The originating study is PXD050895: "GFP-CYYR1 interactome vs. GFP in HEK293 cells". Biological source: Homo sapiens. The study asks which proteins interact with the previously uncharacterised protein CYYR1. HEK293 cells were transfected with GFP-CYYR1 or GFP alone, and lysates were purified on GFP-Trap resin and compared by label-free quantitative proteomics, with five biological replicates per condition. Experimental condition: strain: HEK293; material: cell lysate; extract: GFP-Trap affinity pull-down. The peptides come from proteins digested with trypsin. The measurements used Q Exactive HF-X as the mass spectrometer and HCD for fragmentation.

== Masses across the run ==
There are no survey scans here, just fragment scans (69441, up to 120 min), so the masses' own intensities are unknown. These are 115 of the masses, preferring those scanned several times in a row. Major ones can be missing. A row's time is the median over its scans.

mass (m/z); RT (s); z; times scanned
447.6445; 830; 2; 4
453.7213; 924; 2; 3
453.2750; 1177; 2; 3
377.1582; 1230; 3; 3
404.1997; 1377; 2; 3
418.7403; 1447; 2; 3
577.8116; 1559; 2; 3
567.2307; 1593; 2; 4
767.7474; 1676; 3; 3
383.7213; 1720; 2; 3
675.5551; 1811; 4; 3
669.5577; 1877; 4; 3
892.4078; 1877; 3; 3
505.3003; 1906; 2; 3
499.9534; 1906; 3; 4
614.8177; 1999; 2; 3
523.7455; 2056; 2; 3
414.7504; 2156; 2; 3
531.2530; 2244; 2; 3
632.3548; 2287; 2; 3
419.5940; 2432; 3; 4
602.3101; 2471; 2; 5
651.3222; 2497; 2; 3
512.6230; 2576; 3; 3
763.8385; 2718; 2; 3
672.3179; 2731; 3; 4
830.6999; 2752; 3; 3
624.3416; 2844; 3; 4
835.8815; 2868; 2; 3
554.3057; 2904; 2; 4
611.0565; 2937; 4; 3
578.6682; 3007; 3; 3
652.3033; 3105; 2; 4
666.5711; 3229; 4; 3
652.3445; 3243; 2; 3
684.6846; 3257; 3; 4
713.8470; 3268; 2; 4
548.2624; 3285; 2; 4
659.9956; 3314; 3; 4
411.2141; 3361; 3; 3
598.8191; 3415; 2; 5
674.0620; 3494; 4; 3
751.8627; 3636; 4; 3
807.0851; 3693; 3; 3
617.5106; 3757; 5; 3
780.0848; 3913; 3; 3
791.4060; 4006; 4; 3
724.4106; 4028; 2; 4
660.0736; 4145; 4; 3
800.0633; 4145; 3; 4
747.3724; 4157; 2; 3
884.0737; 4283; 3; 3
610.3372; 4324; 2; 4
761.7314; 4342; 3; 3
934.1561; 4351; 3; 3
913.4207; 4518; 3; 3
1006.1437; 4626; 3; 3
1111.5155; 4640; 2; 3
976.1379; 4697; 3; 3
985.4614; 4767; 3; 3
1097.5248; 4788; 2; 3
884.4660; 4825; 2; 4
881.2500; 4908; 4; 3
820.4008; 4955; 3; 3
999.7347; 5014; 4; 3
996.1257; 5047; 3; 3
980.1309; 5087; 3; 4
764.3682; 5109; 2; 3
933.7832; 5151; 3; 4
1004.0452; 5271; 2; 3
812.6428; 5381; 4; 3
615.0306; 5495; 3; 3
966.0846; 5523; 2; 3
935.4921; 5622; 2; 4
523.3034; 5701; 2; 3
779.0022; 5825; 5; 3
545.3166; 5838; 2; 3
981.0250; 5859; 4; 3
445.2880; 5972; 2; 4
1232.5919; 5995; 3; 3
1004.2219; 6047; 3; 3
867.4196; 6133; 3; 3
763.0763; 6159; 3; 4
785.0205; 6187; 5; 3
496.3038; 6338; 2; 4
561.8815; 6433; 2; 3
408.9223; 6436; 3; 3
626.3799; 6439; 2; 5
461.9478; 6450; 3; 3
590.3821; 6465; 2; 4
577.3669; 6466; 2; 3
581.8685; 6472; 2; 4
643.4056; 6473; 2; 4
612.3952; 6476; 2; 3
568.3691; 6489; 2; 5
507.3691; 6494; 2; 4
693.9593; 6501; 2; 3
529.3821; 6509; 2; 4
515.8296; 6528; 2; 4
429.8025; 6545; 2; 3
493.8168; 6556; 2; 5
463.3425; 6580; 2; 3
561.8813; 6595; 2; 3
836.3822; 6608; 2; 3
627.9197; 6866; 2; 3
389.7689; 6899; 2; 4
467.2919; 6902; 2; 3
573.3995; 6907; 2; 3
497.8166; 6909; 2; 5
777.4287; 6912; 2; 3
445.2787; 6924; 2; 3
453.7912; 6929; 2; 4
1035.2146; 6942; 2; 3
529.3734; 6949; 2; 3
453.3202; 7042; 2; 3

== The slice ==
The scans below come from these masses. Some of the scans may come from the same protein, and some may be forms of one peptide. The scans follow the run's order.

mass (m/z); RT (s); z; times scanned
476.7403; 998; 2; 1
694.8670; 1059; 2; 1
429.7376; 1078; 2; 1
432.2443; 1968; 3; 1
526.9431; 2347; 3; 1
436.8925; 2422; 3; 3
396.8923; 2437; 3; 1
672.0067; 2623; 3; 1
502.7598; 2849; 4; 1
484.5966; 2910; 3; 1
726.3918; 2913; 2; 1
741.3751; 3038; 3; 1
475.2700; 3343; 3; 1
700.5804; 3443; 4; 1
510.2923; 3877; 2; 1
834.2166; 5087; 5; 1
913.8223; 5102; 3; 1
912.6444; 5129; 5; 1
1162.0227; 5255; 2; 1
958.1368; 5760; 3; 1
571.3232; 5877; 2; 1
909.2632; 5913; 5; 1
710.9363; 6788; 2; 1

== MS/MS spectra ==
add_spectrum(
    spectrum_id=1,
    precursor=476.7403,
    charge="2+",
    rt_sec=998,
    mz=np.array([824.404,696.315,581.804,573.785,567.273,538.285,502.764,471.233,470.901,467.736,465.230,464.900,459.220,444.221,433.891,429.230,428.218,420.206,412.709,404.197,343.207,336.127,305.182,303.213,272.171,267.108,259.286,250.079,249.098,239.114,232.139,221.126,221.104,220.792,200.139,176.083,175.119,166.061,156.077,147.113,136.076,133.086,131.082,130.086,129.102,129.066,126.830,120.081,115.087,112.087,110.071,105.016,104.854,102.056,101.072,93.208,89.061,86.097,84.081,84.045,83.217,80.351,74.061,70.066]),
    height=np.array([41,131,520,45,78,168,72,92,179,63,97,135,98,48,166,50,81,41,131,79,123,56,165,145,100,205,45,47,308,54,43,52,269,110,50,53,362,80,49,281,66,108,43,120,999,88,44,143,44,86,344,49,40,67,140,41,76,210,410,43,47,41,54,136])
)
Leading candidate: GAKEFDGTK (firm, 99%)
From: tRNA (cytosine(72)-C(5))-methyltransferase NSUN6 (NSUN6, Q8TEA1)
Matched peaks: {"147.113": "y1+ +K", "305.182": "y3+ +GT", "420.206": "y4+ +D", "567.273": "y5+ +F", "696.315": "y6+ +E", "824.404": "y7+ +K", "412.709": "y7++", "129.066": "b2+ +GA", "129.102": "y1-H2O+", "130.086": "y1-NH3+", "404.197": "y7-NH3++", "101.072": "a2+", "467.736": "p-H2O++", "74.061": "imm(T)", "84.045": "imm(E-H2O)", "84.081": "imm(K-NH3)", "102.056": "imm(E)", "120.081": "imm(F)"}

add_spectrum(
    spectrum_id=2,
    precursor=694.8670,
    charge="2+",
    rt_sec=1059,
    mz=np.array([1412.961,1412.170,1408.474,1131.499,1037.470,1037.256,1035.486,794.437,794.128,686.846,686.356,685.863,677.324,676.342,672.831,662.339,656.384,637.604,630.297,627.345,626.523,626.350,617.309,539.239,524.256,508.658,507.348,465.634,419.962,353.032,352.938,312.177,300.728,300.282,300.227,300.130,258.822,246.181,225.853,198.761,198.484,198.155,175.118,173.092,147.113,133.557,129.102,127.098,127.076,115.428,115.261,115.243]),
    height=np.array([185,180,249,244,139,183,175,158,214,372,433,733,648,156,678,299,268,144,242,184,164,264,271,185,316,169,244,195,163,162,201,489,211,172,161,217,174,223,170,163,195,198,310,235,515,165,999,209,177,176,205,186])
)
Leading candidate: unidentified

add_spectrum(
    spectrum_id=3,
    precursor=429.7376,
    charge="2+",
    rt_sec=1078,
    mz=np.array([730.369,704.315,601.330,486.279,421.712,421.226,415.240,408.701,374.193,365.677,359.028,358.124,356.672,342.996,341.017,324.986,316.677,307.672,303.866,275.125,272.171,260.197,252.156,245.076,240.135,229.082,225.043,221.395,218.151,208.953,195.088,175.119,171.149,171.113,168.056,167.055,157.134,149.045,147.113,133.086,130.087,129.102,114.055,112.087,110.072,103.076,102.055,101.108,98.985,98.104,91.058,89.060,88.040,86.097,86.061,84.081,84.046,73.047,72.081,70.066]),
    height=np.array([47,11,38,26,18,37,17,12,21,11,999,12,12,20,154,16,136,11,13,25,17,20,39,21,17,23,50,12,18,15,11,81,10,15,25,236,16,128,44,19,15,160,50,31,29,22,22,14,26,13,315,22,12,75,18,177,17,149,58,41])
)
Leading candidate: KESELPR (good, 90%)
From: Polymerase delta-interacting protein 3 (POLDIP3, Q9BY77)
Matched peaks: {"175.119": "y1+ +R", "272.171": "y2+ +P", "601.330": "y5+ +SEL", "730.369": "y6+ +E", "240.135": "b2-H2O+", "101.108": "a1+", "421.226": "p-NH3++", "70.066": "imm(P)", "84.046": "imm(E-H2O)", "84.081": "imm(K-NH3)", "86.097": "imm(L/I)", "102.055": "imm(E)", "112.087": "imm(R-NH3)"}

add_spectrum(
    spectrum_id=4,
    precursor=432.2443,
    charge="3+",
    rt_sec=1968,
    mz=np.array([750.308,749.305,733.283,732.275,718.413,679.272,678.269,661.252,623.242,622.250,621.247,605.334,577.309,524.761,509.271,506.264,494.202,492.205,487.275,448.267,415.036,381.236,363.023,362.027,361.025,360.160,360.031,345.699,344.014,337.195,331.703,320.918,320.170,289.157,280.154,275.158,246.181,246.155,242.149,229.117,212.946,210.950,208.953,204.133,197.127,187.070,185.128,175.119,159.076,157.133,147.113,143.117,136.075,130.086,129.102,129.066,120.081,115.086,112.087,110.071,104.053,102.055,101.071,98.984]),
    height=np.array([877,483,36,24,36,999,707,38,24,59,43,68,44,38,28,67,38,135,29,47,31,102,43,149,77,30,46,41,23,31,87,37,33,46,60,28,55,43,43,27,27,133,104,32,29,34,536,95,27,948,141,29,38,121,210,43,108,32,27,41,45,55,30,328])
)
Leading candidate: RYKELVEMVK (good, 90%)
From: DnaJ homolog subfamily C member 2 (DNAJC2, Q99543)
Matched peaks: {"147.113": "y1+ +K", "246.181": "y2+ +V", "506.264": "y4+ +EM", "605.334": "y5+ +V", "718.413": "y6+ +L", "320.170": "b2+ +RY", "448.267": "b3+ +K", "577.309": "b4+ +E", "289.157": "b4++", "345.699": "b5++ +L", "129.102": "y1-H2O+", "130.086": "y1-NH3+", "280.154": "b4-H2O++", "102.055": "imm(E)", "104.053": "imm(M)", "112.087": "imm(R-NH3)", "136.075": "imm(Y)"}

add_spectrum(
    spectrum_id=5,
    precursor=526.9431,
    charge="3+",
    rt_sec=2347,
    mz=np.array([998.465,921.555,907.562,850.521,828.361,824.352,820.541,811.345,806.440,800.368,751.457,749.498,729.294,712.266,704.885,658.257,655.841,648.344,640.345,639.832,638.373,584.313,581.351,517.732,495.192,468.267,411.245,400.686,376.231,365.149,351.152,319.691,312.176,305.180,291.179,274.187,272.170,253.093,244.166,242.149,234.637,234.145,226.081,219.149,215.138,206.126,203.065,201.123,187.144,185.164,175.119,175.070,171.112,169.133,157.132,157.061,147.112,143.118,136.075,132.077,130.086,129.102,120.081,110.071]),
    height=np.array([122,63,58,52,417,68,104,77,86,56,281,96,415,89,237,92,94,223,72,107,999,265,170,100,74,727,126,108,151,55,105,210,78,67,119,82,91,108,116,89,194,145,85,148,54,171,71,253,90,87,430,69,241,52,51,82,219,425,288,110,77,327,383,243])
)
Leading candidate: NQDHYAVLGLGHVR (firm, 99%)
From: DnaJ homolog subfamily C member 2 (DNAJC2, Q99543)
Matched peaks: {"175.119": "y1+ +R", "274.187": "y2+ +V", "411.245": "y3+ +H", "206.126": "y3++", "468.267": "y4+ +G", "234.637": "y4++", "581.351": "y5+ +L", "291.179": "y5++", "638.373": "y6+ +G", "319.691": "y6++", "751.457": "y7+ +L", "376.231": "y7++", "850.521": "y8+ +V", "921.555": "y9+ +A", "495.192": "b4+", "658.257": "b5+ +Y", "729.294": "b6+ +A", "365.149": "b6++", "828.361": "b7+ +V", "998.465": "b9+ +LG", "226.081": "b2-NH3+", "712.266": "b6-NH3+", "811.345": "b7-NH3+", "800.368": "a7+", "143.118": "int(AV-CO)", "171.112": "int(AV)", "253.093": "int(DH)", "110.071": "imm(H)", "136.075": "imm(Y)"}

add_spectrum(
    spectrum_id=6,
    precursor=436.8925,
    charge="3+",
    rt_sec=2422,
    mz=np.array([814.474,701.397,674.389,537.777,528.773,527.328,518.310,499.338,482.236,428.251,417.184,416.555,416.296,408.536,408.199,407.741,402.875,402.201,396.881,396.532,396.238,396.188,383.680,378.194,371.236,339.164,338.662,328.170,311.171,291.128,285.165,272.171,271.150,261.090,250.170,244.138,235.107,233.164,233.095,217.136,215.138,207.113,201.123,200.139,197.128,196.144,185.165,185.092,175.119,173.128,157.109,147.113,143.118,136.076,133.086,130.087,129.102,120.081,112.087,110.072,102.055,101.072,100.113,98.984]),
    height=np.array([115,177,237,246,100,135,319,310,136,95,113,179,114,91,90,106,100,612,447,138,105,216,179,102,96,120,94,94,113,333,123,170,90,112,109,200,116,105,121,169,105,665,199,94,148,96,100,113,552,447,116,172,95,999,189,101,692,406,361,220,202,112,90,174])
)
Leading candidate: AYEMLSDPVKR (firm, 99%)
From: DnaJ homolog subfamily C member 2 (DNAJC2, Q99543)
Matched peaks: {"175.119": "y1+ +R", "499.338": "y4+ +PVK", "250.170": "y4++", "701.397": "y6+ +SD", "814.474": "y7+ +L", "407.741": "y7++", "537.777": "y9++ +EM", "235.107": "b2+ +AY", "157.109": "y1-H2O+", "528.773": "y9-H2O++", "207.113": "a2+", "102.055": "imm(E)", "112.087": "imm(R-NH3)", "136.076": "imm(Y)"}

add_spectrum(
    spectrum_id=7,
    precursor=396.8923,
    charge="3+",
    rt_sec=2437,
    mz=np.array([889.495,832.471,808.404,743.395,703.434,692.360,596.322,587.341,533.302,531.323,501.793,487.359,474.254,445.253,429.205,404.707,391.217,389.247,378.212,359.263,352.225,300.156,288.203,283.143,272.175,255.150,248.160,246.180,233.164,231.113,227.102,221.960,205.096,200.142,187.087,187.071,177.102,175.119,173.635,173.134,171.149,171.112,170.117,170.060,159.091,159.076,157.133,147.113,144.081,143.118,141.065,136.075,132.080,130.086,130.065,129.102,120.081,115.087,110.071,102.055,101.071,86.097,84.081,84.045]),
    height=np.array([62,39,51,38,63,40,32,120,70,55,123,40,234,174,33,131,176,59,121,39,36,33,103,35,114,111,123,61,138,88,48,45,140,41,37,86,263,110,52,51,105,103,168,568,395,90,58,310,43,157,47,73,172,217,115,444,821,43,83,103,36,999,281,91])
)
Leading candidate: WLGESEKLVK (firm, 99%)
From: Vacuolar protein sorting-associated protein 4A (VPS4A, Q9UN37) (or a close relative)
Matched peaks: {"147.113": "y1+ +K", "246.180": "y2+ +V", "359.263": "y3+ +L", "487.359": "y4+ +K", "703.434": "y6+ +SE", "352.225": "y6++", "832.471": "y7+ +E", "889.495": "y8+ +G", "445.253": "y8++", "501.793": "y9++ +L", "129.102": "y1-H2O+", "130.086": "y1-NH3+", "272.175": "a2+", "391.217": "p-NH3+++", "300.156": "int(LGE)", "84.045": "imm(E-H2O)", "84.081": "imm(K-NH3)", "86.097": "imm(L/I)", "102.055": "imm(E)", "159.091": "imm(W)"}

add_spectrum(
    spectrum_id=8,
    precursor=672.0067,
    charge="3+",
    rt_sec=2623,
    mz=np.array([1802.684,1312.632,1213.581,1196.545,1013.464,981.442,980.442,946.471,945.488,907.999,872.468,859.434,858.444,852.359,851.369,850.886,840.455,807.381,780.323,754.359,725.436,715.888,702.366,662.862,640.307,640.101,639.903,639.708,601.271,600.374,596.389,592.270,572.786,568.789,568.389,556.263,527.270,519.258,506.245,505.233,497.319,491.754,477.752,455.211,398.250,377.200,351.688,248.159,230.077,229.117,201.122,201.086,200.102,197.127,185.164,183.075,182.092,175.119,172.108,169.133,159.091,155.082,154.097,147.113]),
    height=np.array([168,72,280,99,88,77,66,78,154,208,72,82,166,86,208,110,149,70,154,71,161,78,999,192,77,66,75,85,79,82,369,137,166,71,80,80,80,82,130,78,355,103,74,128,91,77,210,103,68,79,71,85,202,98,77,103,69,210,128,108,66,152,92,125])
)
Leading candidate: RGALVVEDNDSGVPVEETK (firm, 99%)
From: Pseudouridylate synthase 7 homolog (PUS7, Q96PZ0)
Matched peaks: {"147.113": "y1+ +K", "248.159": "y2+ +T", "377.200": "y3+ +E", "506.245": "y4+ +E", "702.366": "y6+ +PV", "351.688": "y6++", "858.444": "y8+ +GV", "945.488": "y9+ +S", "398.250": "b4+", "497.319": "b5+ +V", "596.389": "b6+ +V", "725.436": "b7+ +E", "840.455": "b8+ +D", "477.752": "b9++ +N", "1213.581": "b12+ +DSG", "1312.632": "b13+ +V", "1196.545": "b12-NH3+", "568.389": "a6+", "169.133": "int(VP-CO)", "197.127": "int(VP)", "201.122": "int(VE-CO)", "229.117": "int(VE)", "230.077": "int(DN)", "455.211": "int(PVEE)", "556.263": "int(PVEET)"}

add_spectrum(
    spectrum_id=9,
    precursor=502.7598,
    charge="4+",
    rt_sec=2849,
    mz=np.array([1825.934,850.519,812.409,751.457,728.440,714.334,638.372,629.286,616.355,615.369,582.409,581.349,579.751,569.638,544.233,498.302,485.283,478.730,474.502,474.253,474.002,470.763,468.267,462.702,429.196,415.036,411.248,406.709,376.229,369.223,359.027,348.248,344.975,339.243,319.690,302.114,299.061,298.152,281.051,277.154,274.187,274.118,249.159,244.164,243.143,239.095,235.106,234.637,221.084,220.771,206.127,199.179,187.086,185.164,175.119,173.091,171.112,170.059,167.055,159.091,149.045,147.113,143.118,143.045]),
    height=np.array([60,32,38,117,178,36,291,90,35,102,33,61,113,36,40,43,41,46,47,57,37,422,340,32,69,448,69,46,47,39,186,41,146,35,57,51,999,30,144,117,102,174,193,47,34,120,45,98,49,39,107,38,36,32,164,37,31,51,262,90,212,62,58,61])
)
Compared with scan 5, the neutral mass is about 429.20 Da heavier. Shared peaks include scan 5's y4+, y4++, y5+, y6+, y6++, y7+, y7++ and y8+. Moved by the same mass, divided by the ion's charge: scan 5's b6++ to 579.751 (b9++ here).
Leading candidate: DWKNQDHYAVLGLGHVR (firm, 99%)
From: DnaJ homolog subfamily C member 2 (DNAJC2, Q99543)
Matched peaks: {"175.119": "y1+ +R", "274.187": "y2+ +V", "411.248": "y3+ +H", "206.127": "y3++", "468.267": "y4+ +G", "234.637": "y4++", "581.349": "y5+ +L", "638.372": "y6+ +G", "319.690": "y6++", "751.457": "y7+ +L", "376.229": "y7++", "850.519": "y8+ +V", "569.638": "y15+++", "474.002": "y16++++ +W", "302.114": "b2+ +DW", "462.702": "b7++", "544.233": "b8++ +Y", "579.751": "b9++ +A", "629.286": "b10++ +V", "714.334": "b12++ +LG", "274.118": "a2+", "159.091": "imm(W)", "474.253": "y16++++ isotope", "474.502": "y16++++ 2nd isotope"}

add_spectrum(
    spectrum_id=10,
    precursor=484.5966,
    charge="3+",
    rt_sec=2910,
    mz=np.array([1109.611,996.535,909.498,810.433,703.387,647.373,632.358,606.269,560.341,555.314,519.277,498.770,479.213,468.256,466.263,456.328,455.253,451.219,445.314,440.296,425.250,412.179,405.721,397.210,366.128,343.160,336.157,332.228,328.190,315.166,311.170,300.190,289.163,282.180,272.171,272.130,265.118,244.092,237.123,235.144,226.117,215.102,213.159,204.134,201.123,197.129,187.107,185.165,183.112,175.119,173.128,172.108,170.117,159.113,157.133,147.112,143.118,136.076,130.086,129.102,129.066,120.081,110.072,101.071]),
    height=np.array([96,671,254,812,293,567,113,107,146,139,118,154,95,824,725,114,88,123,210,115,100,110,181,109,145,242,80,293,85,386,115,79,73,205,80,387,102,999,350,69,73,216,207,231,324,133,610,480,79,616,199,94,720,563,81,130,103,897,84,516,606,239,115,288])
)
Leading candidate: AGDVISVYSDIKGK (firm, 99%)
From: tRNA (cytosine(72)-C(5))-methyltransferase NSUN6 (NSUN6, Q8TEA1)
Matched peaks: {"147.112": "y1+ +K", "204.134": "y2+ +G", "332.228": "y3+ +K", "445.314": "y4+ +I", "560.341": "y5+ +D", "647.373": "y6+ +S", "810.433": "y7+ +Y", "405.721": "y7++", "909.498": "y8+ +V", "455.253": "y8++", "996.535": "y9+ +S", "498.770": "y9++", "1109.611": "y10+ +I", "555.314": "y10++", "129.066": "b2+ +AG", "244.092": "b3+ +D", "343.160": "b4+ +V", "129.102": "y1-H2O+", "130.086": "y1-NH3+", "187.107": "y2-NH3+", "397.210": "y7-NH3++", "101.071": "a2+", "315.166": "a4+", "173.128": "int(IS-CO)", "183.112": "int(IS-H2O)", "185.165": "int(VI-CO)", "201.123": "int(IS)", "213.159": "int(VI)", "215.102": "int(DV)", "282.180": "int(VIS-H2O)", "300.190": "int(VIS)", "366.128": "int(YSD)", "479.213": "int(YSDI)", "136.076": "imm(Y)"}

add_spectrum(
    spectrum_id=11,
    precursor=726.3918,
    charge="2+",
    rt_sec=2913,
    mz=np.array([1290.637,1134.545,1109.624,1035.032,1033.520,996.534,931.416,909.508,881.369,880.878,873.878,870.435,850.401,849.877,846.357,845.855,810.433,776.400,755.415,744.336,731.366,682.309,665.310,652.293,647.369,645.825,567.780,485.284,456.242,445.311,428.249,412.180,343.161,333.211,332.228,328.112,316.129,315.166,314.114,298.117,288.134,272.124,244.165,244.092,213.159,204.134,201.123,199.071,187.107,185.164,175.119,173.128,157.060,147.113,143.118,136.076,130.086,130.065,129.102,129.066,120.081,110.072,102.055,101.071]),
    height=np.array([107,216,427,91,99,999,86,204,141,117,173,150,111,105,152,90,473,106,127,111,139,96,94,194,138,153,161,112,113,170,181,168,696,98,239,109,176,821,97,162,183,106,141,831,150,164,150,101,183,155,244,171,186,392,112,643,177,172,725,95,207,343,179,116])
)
The same neutral mass as scan 10, in a different charge state and at about the same time. The peaks in common include that scan's y2+, y3+, y4+, y6+, y7+, y8+, y9+ and y10+.
Leading candidate: AGDVISVYSDIKGK (firm, 99%)
From: tRNA (cytosine(72)-C(5))-methyltransferase NSUN6 (NSUN6, Q8TEA1)
Matched peaks: {"147.113": "y1+ +K", "204.134": "y2+ +G", "332.228": "y3+ +K", "445.311": "y4+ +I", "647.369": "y6+ +SD", "810.433": "y7+ +Y", "909.508": "y8+ +V", "996.534": "y9+ +S", "1109.624": "y10+ +I", "129.066": "b2+ +AG", "244.092": "b3+ +D", "343.161": "b4+ +V", "456.242": "b5+ +I", "129.102": "y1-H2O+", "130.086": "y1-NH3+", "187.107": "y2-NH3+", "101.071": "a2+", "315.166": "a4+", "428.249": "a5+", "173.128": "int(IS-CO)", "185.164": "int(VI-CO)", "201.123": "int(IS)", "213.159": "int(VI)", "272.124": "int(GDV)", "136.076": "imm(Y)"}

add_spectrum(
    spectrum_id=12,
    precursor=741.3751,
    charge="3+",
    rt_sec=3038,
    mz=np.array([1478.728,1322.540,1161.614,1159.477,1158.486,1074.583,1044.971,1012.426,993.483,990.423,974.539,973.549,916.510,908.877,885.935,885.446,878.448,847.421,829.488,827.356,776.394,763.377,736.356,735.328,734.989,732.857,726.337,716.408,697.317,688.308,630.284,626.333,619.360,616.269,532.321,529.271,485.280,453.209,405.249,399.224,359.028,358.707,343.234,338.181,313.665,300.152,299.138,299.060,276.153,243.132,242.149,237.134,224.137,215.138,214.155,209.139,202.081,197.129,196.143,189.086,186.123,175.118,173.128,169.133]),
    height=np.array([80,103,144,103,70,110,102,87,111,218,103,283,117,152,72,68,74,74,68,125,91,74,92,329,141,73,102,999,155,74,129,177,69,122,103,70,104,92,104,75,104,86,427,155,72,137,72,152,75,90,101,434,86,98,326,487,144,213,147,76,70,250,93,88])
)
Leading candidate: HVTDYKTSESTGSLPSPFLR (firm, 99%)
From: Proteasome assembly chaperone 1 (PSMG1, O95456)
Matched peaks: {"175.118": "y1+ +R", "532.321": "y4+ +PFL", "619.360": "y5+ +S", "716.408": "y6+ +P", "358.707": "y6++", "829.488": "y7+ +L", "916.510": "y8+ +S", "973.549": "y9+ +G", "1074.583": "y10+ +T", "1161.614": "y11+ +S", "1478.728": "y14+ +TSE", "885.446": "y16++ +YK", "993.483": "y18++ +TD", "237.134": "b2+ +HV", "338.181": "b3+ +T", "453.209": "b4+ +D", "616.269": "b5+ +Y", "697.317": "b13++", "688.308": "b13-H2O++", "209.139": "a2+", "189.086": "int(TS)"}

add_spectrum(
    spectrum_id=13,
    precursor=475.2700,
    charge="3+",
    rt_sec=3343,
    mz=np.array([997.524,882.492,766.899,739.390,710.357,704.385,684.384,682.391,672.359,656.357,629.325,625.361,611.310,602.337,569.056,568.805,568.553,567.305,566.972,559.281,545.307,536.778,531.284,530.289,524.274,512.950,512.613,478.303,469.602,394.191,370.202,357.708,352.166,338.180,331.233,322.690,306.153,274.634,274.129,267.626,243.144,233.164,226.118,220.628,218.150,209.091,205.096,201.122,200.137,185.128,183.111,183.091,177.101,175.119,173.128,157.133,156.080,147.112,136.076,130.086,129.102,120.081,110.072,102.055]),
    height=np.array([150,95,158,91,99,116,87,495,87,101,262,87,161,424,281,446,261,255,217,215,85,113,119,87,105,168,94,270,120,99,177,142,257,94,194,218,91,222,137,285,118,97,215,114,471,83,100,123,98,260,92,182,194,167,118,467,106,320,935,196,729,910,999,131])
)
Leading candidate: LANKDSIGFFIAK (firm, 99%)
From: tRNA (cytosine(72)-C(5))-methyltransferase NSUN6 (NSUN6, Q8TEA1)
Matched peaks: {"147.112": "y1+ +K", "218.150": "y2+ +A", "331.233": "y3+ +I", "478.303": "y4+ +F", "682.391": "y6+ +GF", "997.524": "y9+ +DSI", "185.128": "b2+ +LA", "629.325": "b6+", "129.102": "y1-H2O+", "130.086": "y1-NH3+", "200.137": "y2-H2O+", "201.122": "y2-NH3+", "611.310": "b6-H2O+", "157.133": "a2+", "352.166": "int(GFF)", "120.081": "imm(F)"}

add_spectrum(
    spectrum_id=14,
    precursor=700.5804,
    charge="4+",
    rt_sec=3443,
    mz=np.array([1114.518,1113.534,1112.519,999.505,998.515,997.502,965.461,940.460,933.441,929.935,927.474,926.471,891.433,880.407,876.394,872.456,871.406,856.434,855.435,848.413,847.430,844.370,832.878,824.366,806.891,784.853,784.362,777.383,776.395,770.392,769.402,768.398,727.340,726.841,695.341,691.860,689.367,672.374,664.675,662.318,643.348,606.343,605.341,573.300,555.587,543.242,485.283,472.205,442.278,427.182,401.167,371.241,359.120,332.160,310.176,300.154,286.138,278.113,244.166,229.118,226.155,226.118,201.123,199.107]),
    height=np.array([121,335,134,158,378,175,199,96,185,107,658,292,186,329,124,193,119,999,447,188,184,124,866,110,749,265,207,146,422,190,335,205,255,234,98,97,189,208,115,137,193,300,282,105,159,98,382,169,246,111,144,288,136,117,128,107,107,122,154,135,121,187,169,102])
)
Leading candidate: SPFLQVFNNSPDESSYYRHHFAR as its M+1 isotope (fair, 70%) / SPFLQVFNN(deam)SPDESSYYRHHFAR (speculative, 10%) / SPFLQVFN(deam)NSPDESSYYRHHFAR (speculative, 10%)
The 1 Da shift has two readings: isotope or deamidation.
From: Protein transport protein Sec23B (SEC23B, Q15437)
Matched peaks, taking the likeliest candidate: {"662.318": "y10++", "726.841": "y11++ +E", "832.878": "y13++ +PD", "555.587": "y13+++", "876.394": "y14++ +S", "332.160": "b3+ +SPF", "573.300": "b5+ +LQ", "672.374": "b6+ +V", "824.366": "y13-NH3++", "933.441": "p+++", "727.340": "y11++ isotope"}

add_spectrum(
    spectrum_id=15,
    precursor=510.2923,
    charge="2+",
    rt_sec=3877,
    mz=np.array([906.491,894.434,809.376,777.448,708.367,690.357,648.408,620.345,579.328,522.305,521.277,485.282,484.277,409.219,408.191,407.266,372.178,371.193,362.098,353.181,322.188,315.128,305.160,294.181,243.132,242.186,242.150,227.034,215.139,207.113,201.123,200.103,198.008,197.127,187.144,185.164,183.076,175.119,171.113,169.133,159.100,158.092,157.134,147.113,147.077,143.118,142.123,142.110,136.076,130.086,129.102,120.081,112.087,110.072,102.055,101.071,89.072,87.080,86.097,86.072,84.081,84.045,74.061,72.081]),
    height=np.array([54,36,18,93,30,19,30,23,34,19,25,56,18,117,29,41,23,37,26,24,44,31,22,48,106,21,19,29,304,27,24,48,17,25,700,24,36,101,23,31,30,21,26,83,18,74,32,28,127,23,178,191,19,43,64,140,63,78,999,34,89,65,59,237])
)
Leading candidate: LEELQLFK (firm, 98%)
From: Pseudouridylate synthase 7 homolog (PUS7, Q96PZ0) (or a close relative)
Matched peaks: {"147.113": "y1+ +K", "294.181": "y2+ +F", "407.266": "y3+ +L", "648.408": "y5+ +LQ", "777.448": "y6+ +E", "906.491": "y7+ +E", "243.132": "b2+ +LE", "372.178": "b3+ +E", "129.102": "y1-H2O+", "130.086": "y1-NH3+", "215.139": "a2+", "353.181": "int(ELQ-H2O)", "371.193": "int(ELQ)", "484.277": "int(ELQL)", "84.045": "imm(E-H2O)", "84.081": "imm(K-NH3)", "86.097": "imm(L/I)", "101.071": "imm(Q)", "102.055": "imm(E)", "120.081": "imm(F)"}

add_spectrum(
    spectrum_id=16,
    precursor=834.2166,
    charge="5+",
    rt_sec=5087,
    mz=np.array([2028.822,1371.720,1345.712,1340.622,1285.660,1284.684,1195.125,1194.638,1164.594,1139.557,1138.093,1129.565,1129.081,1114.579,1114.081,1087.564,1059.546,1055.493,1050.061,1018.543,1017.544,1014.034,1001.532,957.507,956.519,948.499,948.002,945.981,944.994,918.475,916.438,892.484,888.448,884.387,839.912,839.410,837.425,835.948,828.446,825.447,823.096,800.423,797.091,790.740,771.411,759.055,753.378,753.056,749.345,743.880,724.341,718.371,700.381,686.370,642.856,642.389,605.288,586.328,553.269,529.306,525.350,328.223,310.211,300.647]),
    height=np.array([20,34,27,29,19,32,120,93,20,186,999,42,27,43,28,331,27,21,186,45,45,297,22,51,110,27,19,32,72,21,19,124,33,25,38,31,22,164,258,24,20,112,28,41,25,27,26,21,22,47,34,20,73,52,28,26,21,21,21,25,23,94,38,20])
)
Leading candidate: VNPSQTHNNLYAWGQETGAPILTDDVSLQVFMDHLKK (good, 90%)
From: Protein transport protein Sec23B (SEC23B, Q15437)
Matched peaks: {"525.350": "y4+", "771.411": "y6+ +MD", "918.475": "y7+ +F", "1017.544": "y8+ +V", "1345.712": "y11+ +SLQ", "888.448": "y15++", "944.994": "y16++ +L", "1001.532": "y17++ +I", "1050.061": "y18++ +P", "700.381": "y18+++", "1114.081": "y20++ +GA", "1164.594": "y21++ +T", "553.269": "b10++", "1018.543": "y8+ isotope", "1114.579": "y20++ isotope"}
Likely also present: ILTFDQLALDSPKGCGTVLLSGPR (3+), giving b3+ 328.223, y5+ 529.306, y6+ 642.389, b6+ 718.371, y11+ 1059.546

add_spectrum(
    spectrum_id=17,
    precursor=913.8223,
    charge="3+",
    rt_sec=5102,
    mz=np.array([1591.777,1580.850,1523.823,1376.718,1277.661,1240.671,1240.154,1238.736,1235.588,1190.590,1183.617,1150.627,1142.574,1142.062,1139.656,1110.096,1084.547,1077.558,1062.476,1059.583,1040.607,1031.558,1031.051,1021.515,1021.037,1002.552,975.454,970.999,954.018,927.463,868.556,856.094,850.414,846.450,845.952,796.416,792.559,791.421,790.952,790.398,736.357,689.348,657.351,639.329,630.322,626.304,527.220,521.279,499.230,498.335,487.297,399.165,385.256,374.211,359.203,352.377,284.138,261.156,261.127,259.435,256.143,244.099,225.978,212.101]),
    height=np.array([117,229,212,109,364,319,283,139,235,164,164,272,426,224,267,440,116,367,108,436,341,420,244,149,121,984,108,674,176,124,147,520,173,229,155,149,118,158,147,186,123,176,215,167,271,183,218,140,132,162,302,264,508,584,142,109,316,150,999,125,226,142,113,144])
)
Leading candidate: IM(ox)LFTGGPPTQGPGMVVGDELKIPIR (firm, 99%)
From: Protein transport protein Sec23B (SEC23B, Q15437)
Matched peaks: {"385.256": "y3+ +PIR", "498.335": "y4+ +I", "868.556": "y7+ +ELK", "1040.607": "y9+ +GD", "1139.656": "y10+ +V", "1238.736": "y11+ +V", "790.952": "y15++", "954.018": "y18++ +PTQ", "1002.552": "y19++ +P", "1031.051": "y20++ +G", "1059.583": "y21++ +G", "1110.096": "y22++ +T", "1183.617": "y23++ +F", "1240.154": "y24++ +L", "261.127": "b2+ +IM(ox)", "374.211": "b3+ +L", "521.279": "b4+ +F", "736.357": "b7+ +TGG", "846.450": "y16-NH3++", "1142.574": "b11-NH3+", "212.101": "int(GGP)", "261.156": "int(LF)", "1031.558": "y20++ isotope"}

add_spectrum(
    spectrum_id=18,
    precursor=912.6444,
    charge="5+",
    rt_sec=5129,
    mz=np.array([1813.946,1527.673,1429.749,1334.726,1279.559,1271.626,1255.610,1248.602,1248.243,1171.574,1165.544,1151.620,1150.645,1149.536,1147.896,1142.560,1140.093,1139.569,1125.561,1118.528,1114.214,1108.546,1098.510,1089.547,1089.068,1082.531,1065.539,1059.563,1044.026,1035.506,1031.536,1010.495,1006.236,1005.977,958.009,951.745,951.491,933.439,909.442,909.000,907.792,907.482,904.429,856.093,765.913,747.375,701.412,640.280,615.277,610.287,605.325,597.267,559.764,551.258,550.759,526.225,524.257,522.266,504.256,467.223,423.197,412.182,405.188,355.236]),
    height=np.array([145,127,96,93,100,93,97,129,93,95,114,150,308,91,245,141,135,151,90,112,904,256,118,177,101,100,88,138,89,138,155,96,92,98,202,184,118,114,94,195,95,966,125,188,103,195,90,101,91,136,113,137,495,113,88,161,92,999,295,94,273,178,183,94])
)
Leading candidate: EHGVVPQADNATPSERFEGPYTDFTPWTTEEQKLLEQALK (good, 90%)
From: DnaJ homolog subfamily C member 2 (DNAJC2, Q99543)
Matched peaks: {"701.412": "y6+", "765.913": "y13++", "1813.946": "y15+ +PW", "907.482": "y15++", "605.325": "y15+++", "958.009": "y16++ +T", "1031.536": "y17++ +F", "1089.068": "y18++ +D", "1139.569": "y19++ +T", "1114.214": "y28+++", "1147.896": "y29+++ +T", "1171.574": "y30+++ +A", "423.197": "b4+", "522.266": "b5+ +V", "747.375": "b7+ +PQ", "933.439": "b9+ +AD", "467.223": "b9++", "1118.528": "b11+ +NA", "559.764": "b11++", "610.287": "b12++ +T", "405.188": "b4-H2O+", "504.256": "b5-H2O+", "550.759": "b11-H2O++", "412.182": "int(PQAD)", "526.225": "int(PQADN)", "615.277": "int(PWTTE)", "551.258": "b11-H2O++ isotope"}

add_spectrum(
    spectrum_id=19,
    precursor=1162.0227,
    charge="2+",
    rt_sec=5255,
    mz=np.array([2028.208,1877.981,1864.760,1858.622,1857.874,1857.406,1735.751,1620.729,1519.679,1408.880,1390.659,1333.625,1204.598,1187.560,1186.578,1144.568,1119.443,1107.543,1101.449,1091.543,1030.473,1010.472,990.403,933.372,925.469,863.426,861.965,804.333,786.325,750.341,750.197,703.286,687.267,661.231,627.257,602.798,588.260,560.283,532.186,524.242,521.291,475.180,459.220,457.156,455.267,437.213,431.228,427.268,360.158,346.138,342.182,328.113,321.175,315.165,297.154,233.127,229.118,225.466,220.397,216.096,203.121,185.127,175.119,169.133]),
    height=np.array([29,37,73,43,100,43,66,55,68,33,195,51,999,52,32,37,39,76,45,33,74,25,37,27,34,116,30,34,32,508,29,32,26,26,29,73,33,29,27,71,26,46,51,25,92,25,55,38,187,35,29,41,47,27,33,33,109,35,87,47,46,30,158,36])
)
Leading candidate: LDMVEDTEGEPPFLPESFDR (firm, 99%)
From: tRNA (cytosine(72)-C(5))-methyltransferase NSUN6 (NSUN6, Q8TEA1)
Matched peaks: {"175.119": "y1+ +R", "437.213": "y3+ +FD", "524.242": "y4+ +S", "750.341": "y6+ +PE", "863.426": "y7+ +L", "1010.472": "y8+ +F", "1107.543": "y9+ +P", "1204.598": "y10+ +P", "602.798": "y10++", "1333.625": "y11+ +E", "1390.659": "y12+ +G", "1519.679": "y13+ +E", "1620.729": "y14+ +T", "1735.751": "y15+ +D", "229.118": "b2+ +LD", "360.158": "b3+ +M", "459.220": "b4+ +V", "588.260": "b5+ +E", "703.286": "b6+ +D", "804.333": "b7+ +T", "933.372": "b8+ +E", "990.403": "b9+ +G", "1119.443": "b10+ +E", "1186.578": "y10-H2O+", "1187.560": "y10-NH3+", "786.325": "b7-H2O+", "1101.449": "b10-H2O+", "431.228": "a4+", "342.182": "int(PPF)", "346.138": "int(DMV)", "475.180": "int(DMVE)"}

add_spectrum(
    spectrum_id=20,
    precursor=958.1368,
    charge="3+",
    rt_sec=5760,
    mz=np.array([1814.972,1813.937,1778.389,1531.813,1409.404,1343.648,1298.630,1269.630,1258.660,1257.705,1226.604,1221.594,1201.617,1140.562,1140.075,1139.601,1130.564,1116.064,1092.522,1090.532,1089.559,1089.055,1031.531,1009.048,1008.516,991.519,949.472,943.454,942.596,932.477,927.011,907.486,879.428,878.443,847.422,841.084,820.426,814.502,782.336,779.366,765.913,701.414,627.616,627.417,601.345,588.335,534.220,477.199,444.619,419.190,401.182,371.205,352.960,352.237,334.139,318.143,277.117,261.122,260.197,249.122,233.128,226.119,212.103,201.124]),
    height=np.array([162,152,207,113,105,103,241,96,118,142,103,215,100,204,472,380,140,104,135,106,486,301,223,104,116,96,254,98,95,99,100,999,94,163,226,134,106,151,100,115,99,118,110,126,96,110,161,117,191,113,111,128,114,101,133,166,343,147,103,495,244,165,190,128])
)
Leading candidate: FEGPYTDFTPWTTEEQKLLEQALK as its M+1 isotope (tentative, 60%)
From: DnaJ homolog subfamily C member 2 (DNAJC2, Q99543), if the peptide is right
Matched peaks: {"260.197": "y2+ +LK", "588.335": "y5+ +EQA", "701.414": "y6+ +L", "814.502": "y7+ +L", "942.596": "y8+ +K", "765.913": "y13++", "1813.937": "y15+ +PW", "907.486": "y15++", "1031.531": "y17++ +FT", "1089.055": "y18++ +D", "1139.601": "y19++ +T", "1269.630": "y21++ +PY", "277.117": "b2+ +FE", "334.139": "b3+ +G", "1130.564": "y19-H2O++", "249.122": "a2+", "318.143": "int(GPY)", "419.190": "int(GPYT)", "477.199": "int(PYTD)", "1089.559": "y18++ isotope"}

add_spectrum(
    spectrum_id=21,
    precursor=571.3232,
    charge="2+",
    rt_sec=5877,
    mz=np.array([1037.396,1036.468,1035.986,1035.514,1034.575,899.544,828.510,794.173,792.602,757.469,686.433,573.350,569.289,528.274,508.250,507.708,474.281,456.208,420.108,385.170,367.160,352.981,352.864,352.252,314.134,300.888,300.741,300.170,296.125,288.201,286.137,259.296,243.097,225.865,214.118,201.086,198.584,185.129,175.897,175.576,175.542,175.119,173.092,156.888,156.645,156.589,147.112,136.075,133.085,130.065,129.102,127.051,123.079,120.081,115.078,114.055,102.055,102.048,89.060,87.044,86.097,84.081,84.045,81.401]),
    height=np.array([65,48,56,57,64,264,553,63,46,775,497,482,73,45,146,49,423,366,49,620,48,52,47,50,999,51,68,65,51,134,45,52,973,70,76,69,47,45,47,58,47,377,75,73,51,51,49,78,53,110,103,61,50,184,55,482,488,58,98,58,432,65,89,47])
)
Leading candidate: (ac)-AEAAALVWIR (firm, 99%)
From: Splicing regulator SDE2 (SDE2, Q6IQ49)
Matched peaks: {"175.119": "y1+ +R", "288.201": "y2+ +I", "474.281": "y3+ +W", "573.350": "y4+ +V", "686.433": "y5+ +L", "757.469": "y6+ +A", "828.510": "y7+ +A", "899.544": "y8+ +A", "114.055": "b1+ +(ac)-A", "243.097": "b2+ +E", "314.134": "b3+ +A", "385.170": "b4+ +A", "456.208": "b5+ +A", "569.289": "b6+ +L", "296.125": "b3-H2O+", "367.160": "b4-H2O+", "286.137": "a3+", "173.092": "int(EA-CO)", "185.129": "int(AL)", "201.086": "int(EA)", "214.118": "int(AAA)", "300.170": "int(WI)", "84.045": "imm(E-H2O)", "86.097": "imm(L/I)", "102.055": "imm(E)"}

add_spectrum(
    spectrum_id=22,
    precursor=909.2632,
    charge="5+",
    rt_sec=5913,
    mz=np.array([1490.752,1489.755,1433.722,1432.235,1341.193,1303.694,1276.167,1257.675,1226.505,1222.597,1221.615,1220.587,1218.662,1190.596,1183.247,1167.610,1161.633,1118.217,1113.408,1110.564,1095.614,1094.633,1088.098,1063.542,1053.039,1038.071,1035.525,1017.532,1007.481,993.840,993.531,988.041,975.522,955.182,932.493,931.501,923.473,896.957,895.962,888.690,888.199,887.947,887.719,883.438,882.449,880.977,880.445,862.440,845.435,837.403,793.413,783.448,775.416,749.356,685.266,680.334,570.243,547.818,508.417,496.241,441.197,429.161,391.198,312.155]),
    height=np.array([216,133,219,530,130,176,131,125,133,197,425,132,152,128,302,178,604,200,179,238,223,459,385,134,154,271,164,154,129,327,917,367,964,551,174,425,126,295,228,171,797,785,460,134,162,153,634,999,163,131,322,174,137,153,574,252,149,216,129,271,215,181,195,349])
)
Leading candidate: ISHLNDLSIPVDEEDPSEDIFTVLTAEEKQRLEELQLFK as its M+2 isotope (good, 90%)
From: Pseudouridylate synthase 7 homolog (PUS7, Q96PZ0)
Matched peaks: {"880.977": "y14++", "931.501": "y15++ +T", "988.041": "y16++ +L", "1088.098": "y18++ +TV", "1161.633": "y19++ +F", "1432.235": "y24++", "955.182": "y24+++", "1489.755": "y25++ +D", "1183.247": "y30+++", "680.334": "b6+", "793.413": "b7+ +L", "880.445": "b8+ +S", "993.531": "b9+ +I", "1433.722": "b13+", "862.440": "b8-H2O+", "975.522": "b9-H2O+", "312.155": "int(PVD)", "429.161": "int(EDPS)", "441.197": "int(PVDE)", "685.266": "int(PVDEED)"}

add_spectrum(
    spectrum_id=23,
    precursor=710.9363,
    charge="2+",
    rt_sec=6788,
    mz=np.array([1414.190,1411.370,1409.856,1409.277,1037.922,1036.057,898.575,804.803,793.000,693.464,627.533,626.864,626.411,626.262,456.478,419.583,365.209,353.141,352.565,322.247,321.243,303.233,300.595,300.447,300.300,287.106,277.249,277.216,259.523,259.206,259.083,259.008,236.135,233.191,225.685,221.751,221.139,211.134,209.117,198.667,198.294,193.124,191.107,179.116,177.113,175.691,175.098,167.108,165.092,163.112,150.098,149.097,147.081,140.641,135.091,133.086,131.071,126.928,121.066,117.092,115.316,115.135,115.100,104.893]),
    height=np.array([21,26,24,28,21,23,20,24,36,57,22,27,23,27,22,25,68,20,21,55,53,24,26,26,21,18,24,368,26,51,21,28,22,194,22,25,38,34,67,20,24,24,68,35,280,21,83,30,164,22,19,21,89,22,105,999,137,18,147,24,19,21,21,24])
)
Leading candidate: unidentified

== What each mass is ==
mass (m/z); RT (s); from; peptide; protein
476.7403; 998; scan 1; GAKEFDGTK; NSUN6
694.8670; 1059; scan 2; unknown; -
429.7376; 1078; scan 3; KESELPR; POLDIP3
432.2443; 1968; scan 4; RYKELVEMVK; DNAJC2
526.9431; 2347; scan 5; NQDHYAVLGLGHVR; DNAJC2
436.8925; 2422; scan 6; AYEMLSDPVKR; DNAJC2
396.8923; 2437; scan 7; WLGESEKLVK; VPS4A (or a close relative)
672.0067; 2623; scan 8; RGALVVEDNDSGVPVEETK; PUS7
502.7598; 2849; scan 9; DWKNQDHYAVLGLGHVR; DNAJC2
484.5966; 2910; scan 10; AGDVISVYSDIKGK; NSUN6
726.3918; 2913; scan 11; AGDVISVYSDIKGK; NSUN6
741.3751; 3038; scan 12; HVTDYKTSESTGSLPSPFLR; PSMG1
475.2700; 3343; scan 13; LANKDSIGFFIAK; NSUN6
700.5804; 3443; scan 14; SPFLQVFNNSPDESSYYRHHFAR as its M+1 isotope (uncertain); SEC23B
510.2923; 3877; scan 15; LEELQLFK; PUS7 (or a close relative)
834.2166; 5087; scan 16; VNPSQTHNNLYAWGQETGAPILTDDVSLQVFMDHLKK; SEC23B
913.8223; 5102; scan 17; IM(ox)LFTGGPPTQGPGMVVGDELKIPIR; SEC23B
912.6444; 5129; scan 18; EHGVVPQADNATPSERFEGPYTDFTPWTTEEQKLLEQALK; DNAJC2
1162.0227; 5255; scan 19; LDMVEDTEGEPPFLPESFDR; NSUN6
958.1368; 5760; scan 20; FEGPYTDFTPWTTEEQKLLEQALK as its M+1 isotope (uncertain); DNAJC2, if the peptide is right
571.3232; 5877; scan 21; (ac)-AEAAALVWIR; SDE2
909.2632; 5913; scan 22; ISHLNDLSIPVDEEDPSEDIFTVLTAEEKQRLEELQLFK as its M+2 isotope; PUS7
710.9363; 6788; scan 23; unknown; -

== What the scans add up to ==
- Scans 1, 10, 11, 13 and 19: 4 peptides of tRNA (cytosine(72)-C(5))-methyltransferase NSUN6 (NSUN6, Q8TEA1). These scans cover residues 144-157, 161-169, 300-319 and 450-462 of its 469 residues.
- Scans 4, 5, 6, 9 and 18: 5 peptides of DnaJ homolog subfamily C member 2 (DNAJC2, Q99543). These scans cover residues 83-99, 144-154, 528-567 and 595-604 of its 621 residues. Scan 20 may belong here too.
- Scans 8, 15 and 22: 3 peptides of Pseudouridylate synthase 7 homolog (PUS7, Q96PZ0). These scans cover residues 13-31 and 148-186 of its 661 residues. 1 of the peptides could also come from a close relative.
- Scans 14, 16 and 17: 3 peptides of Protein transport protein Sec23B (SEC23B, Q15437). These scans cover residues 288-313, 589-611 and 724-760 of its 767 residues.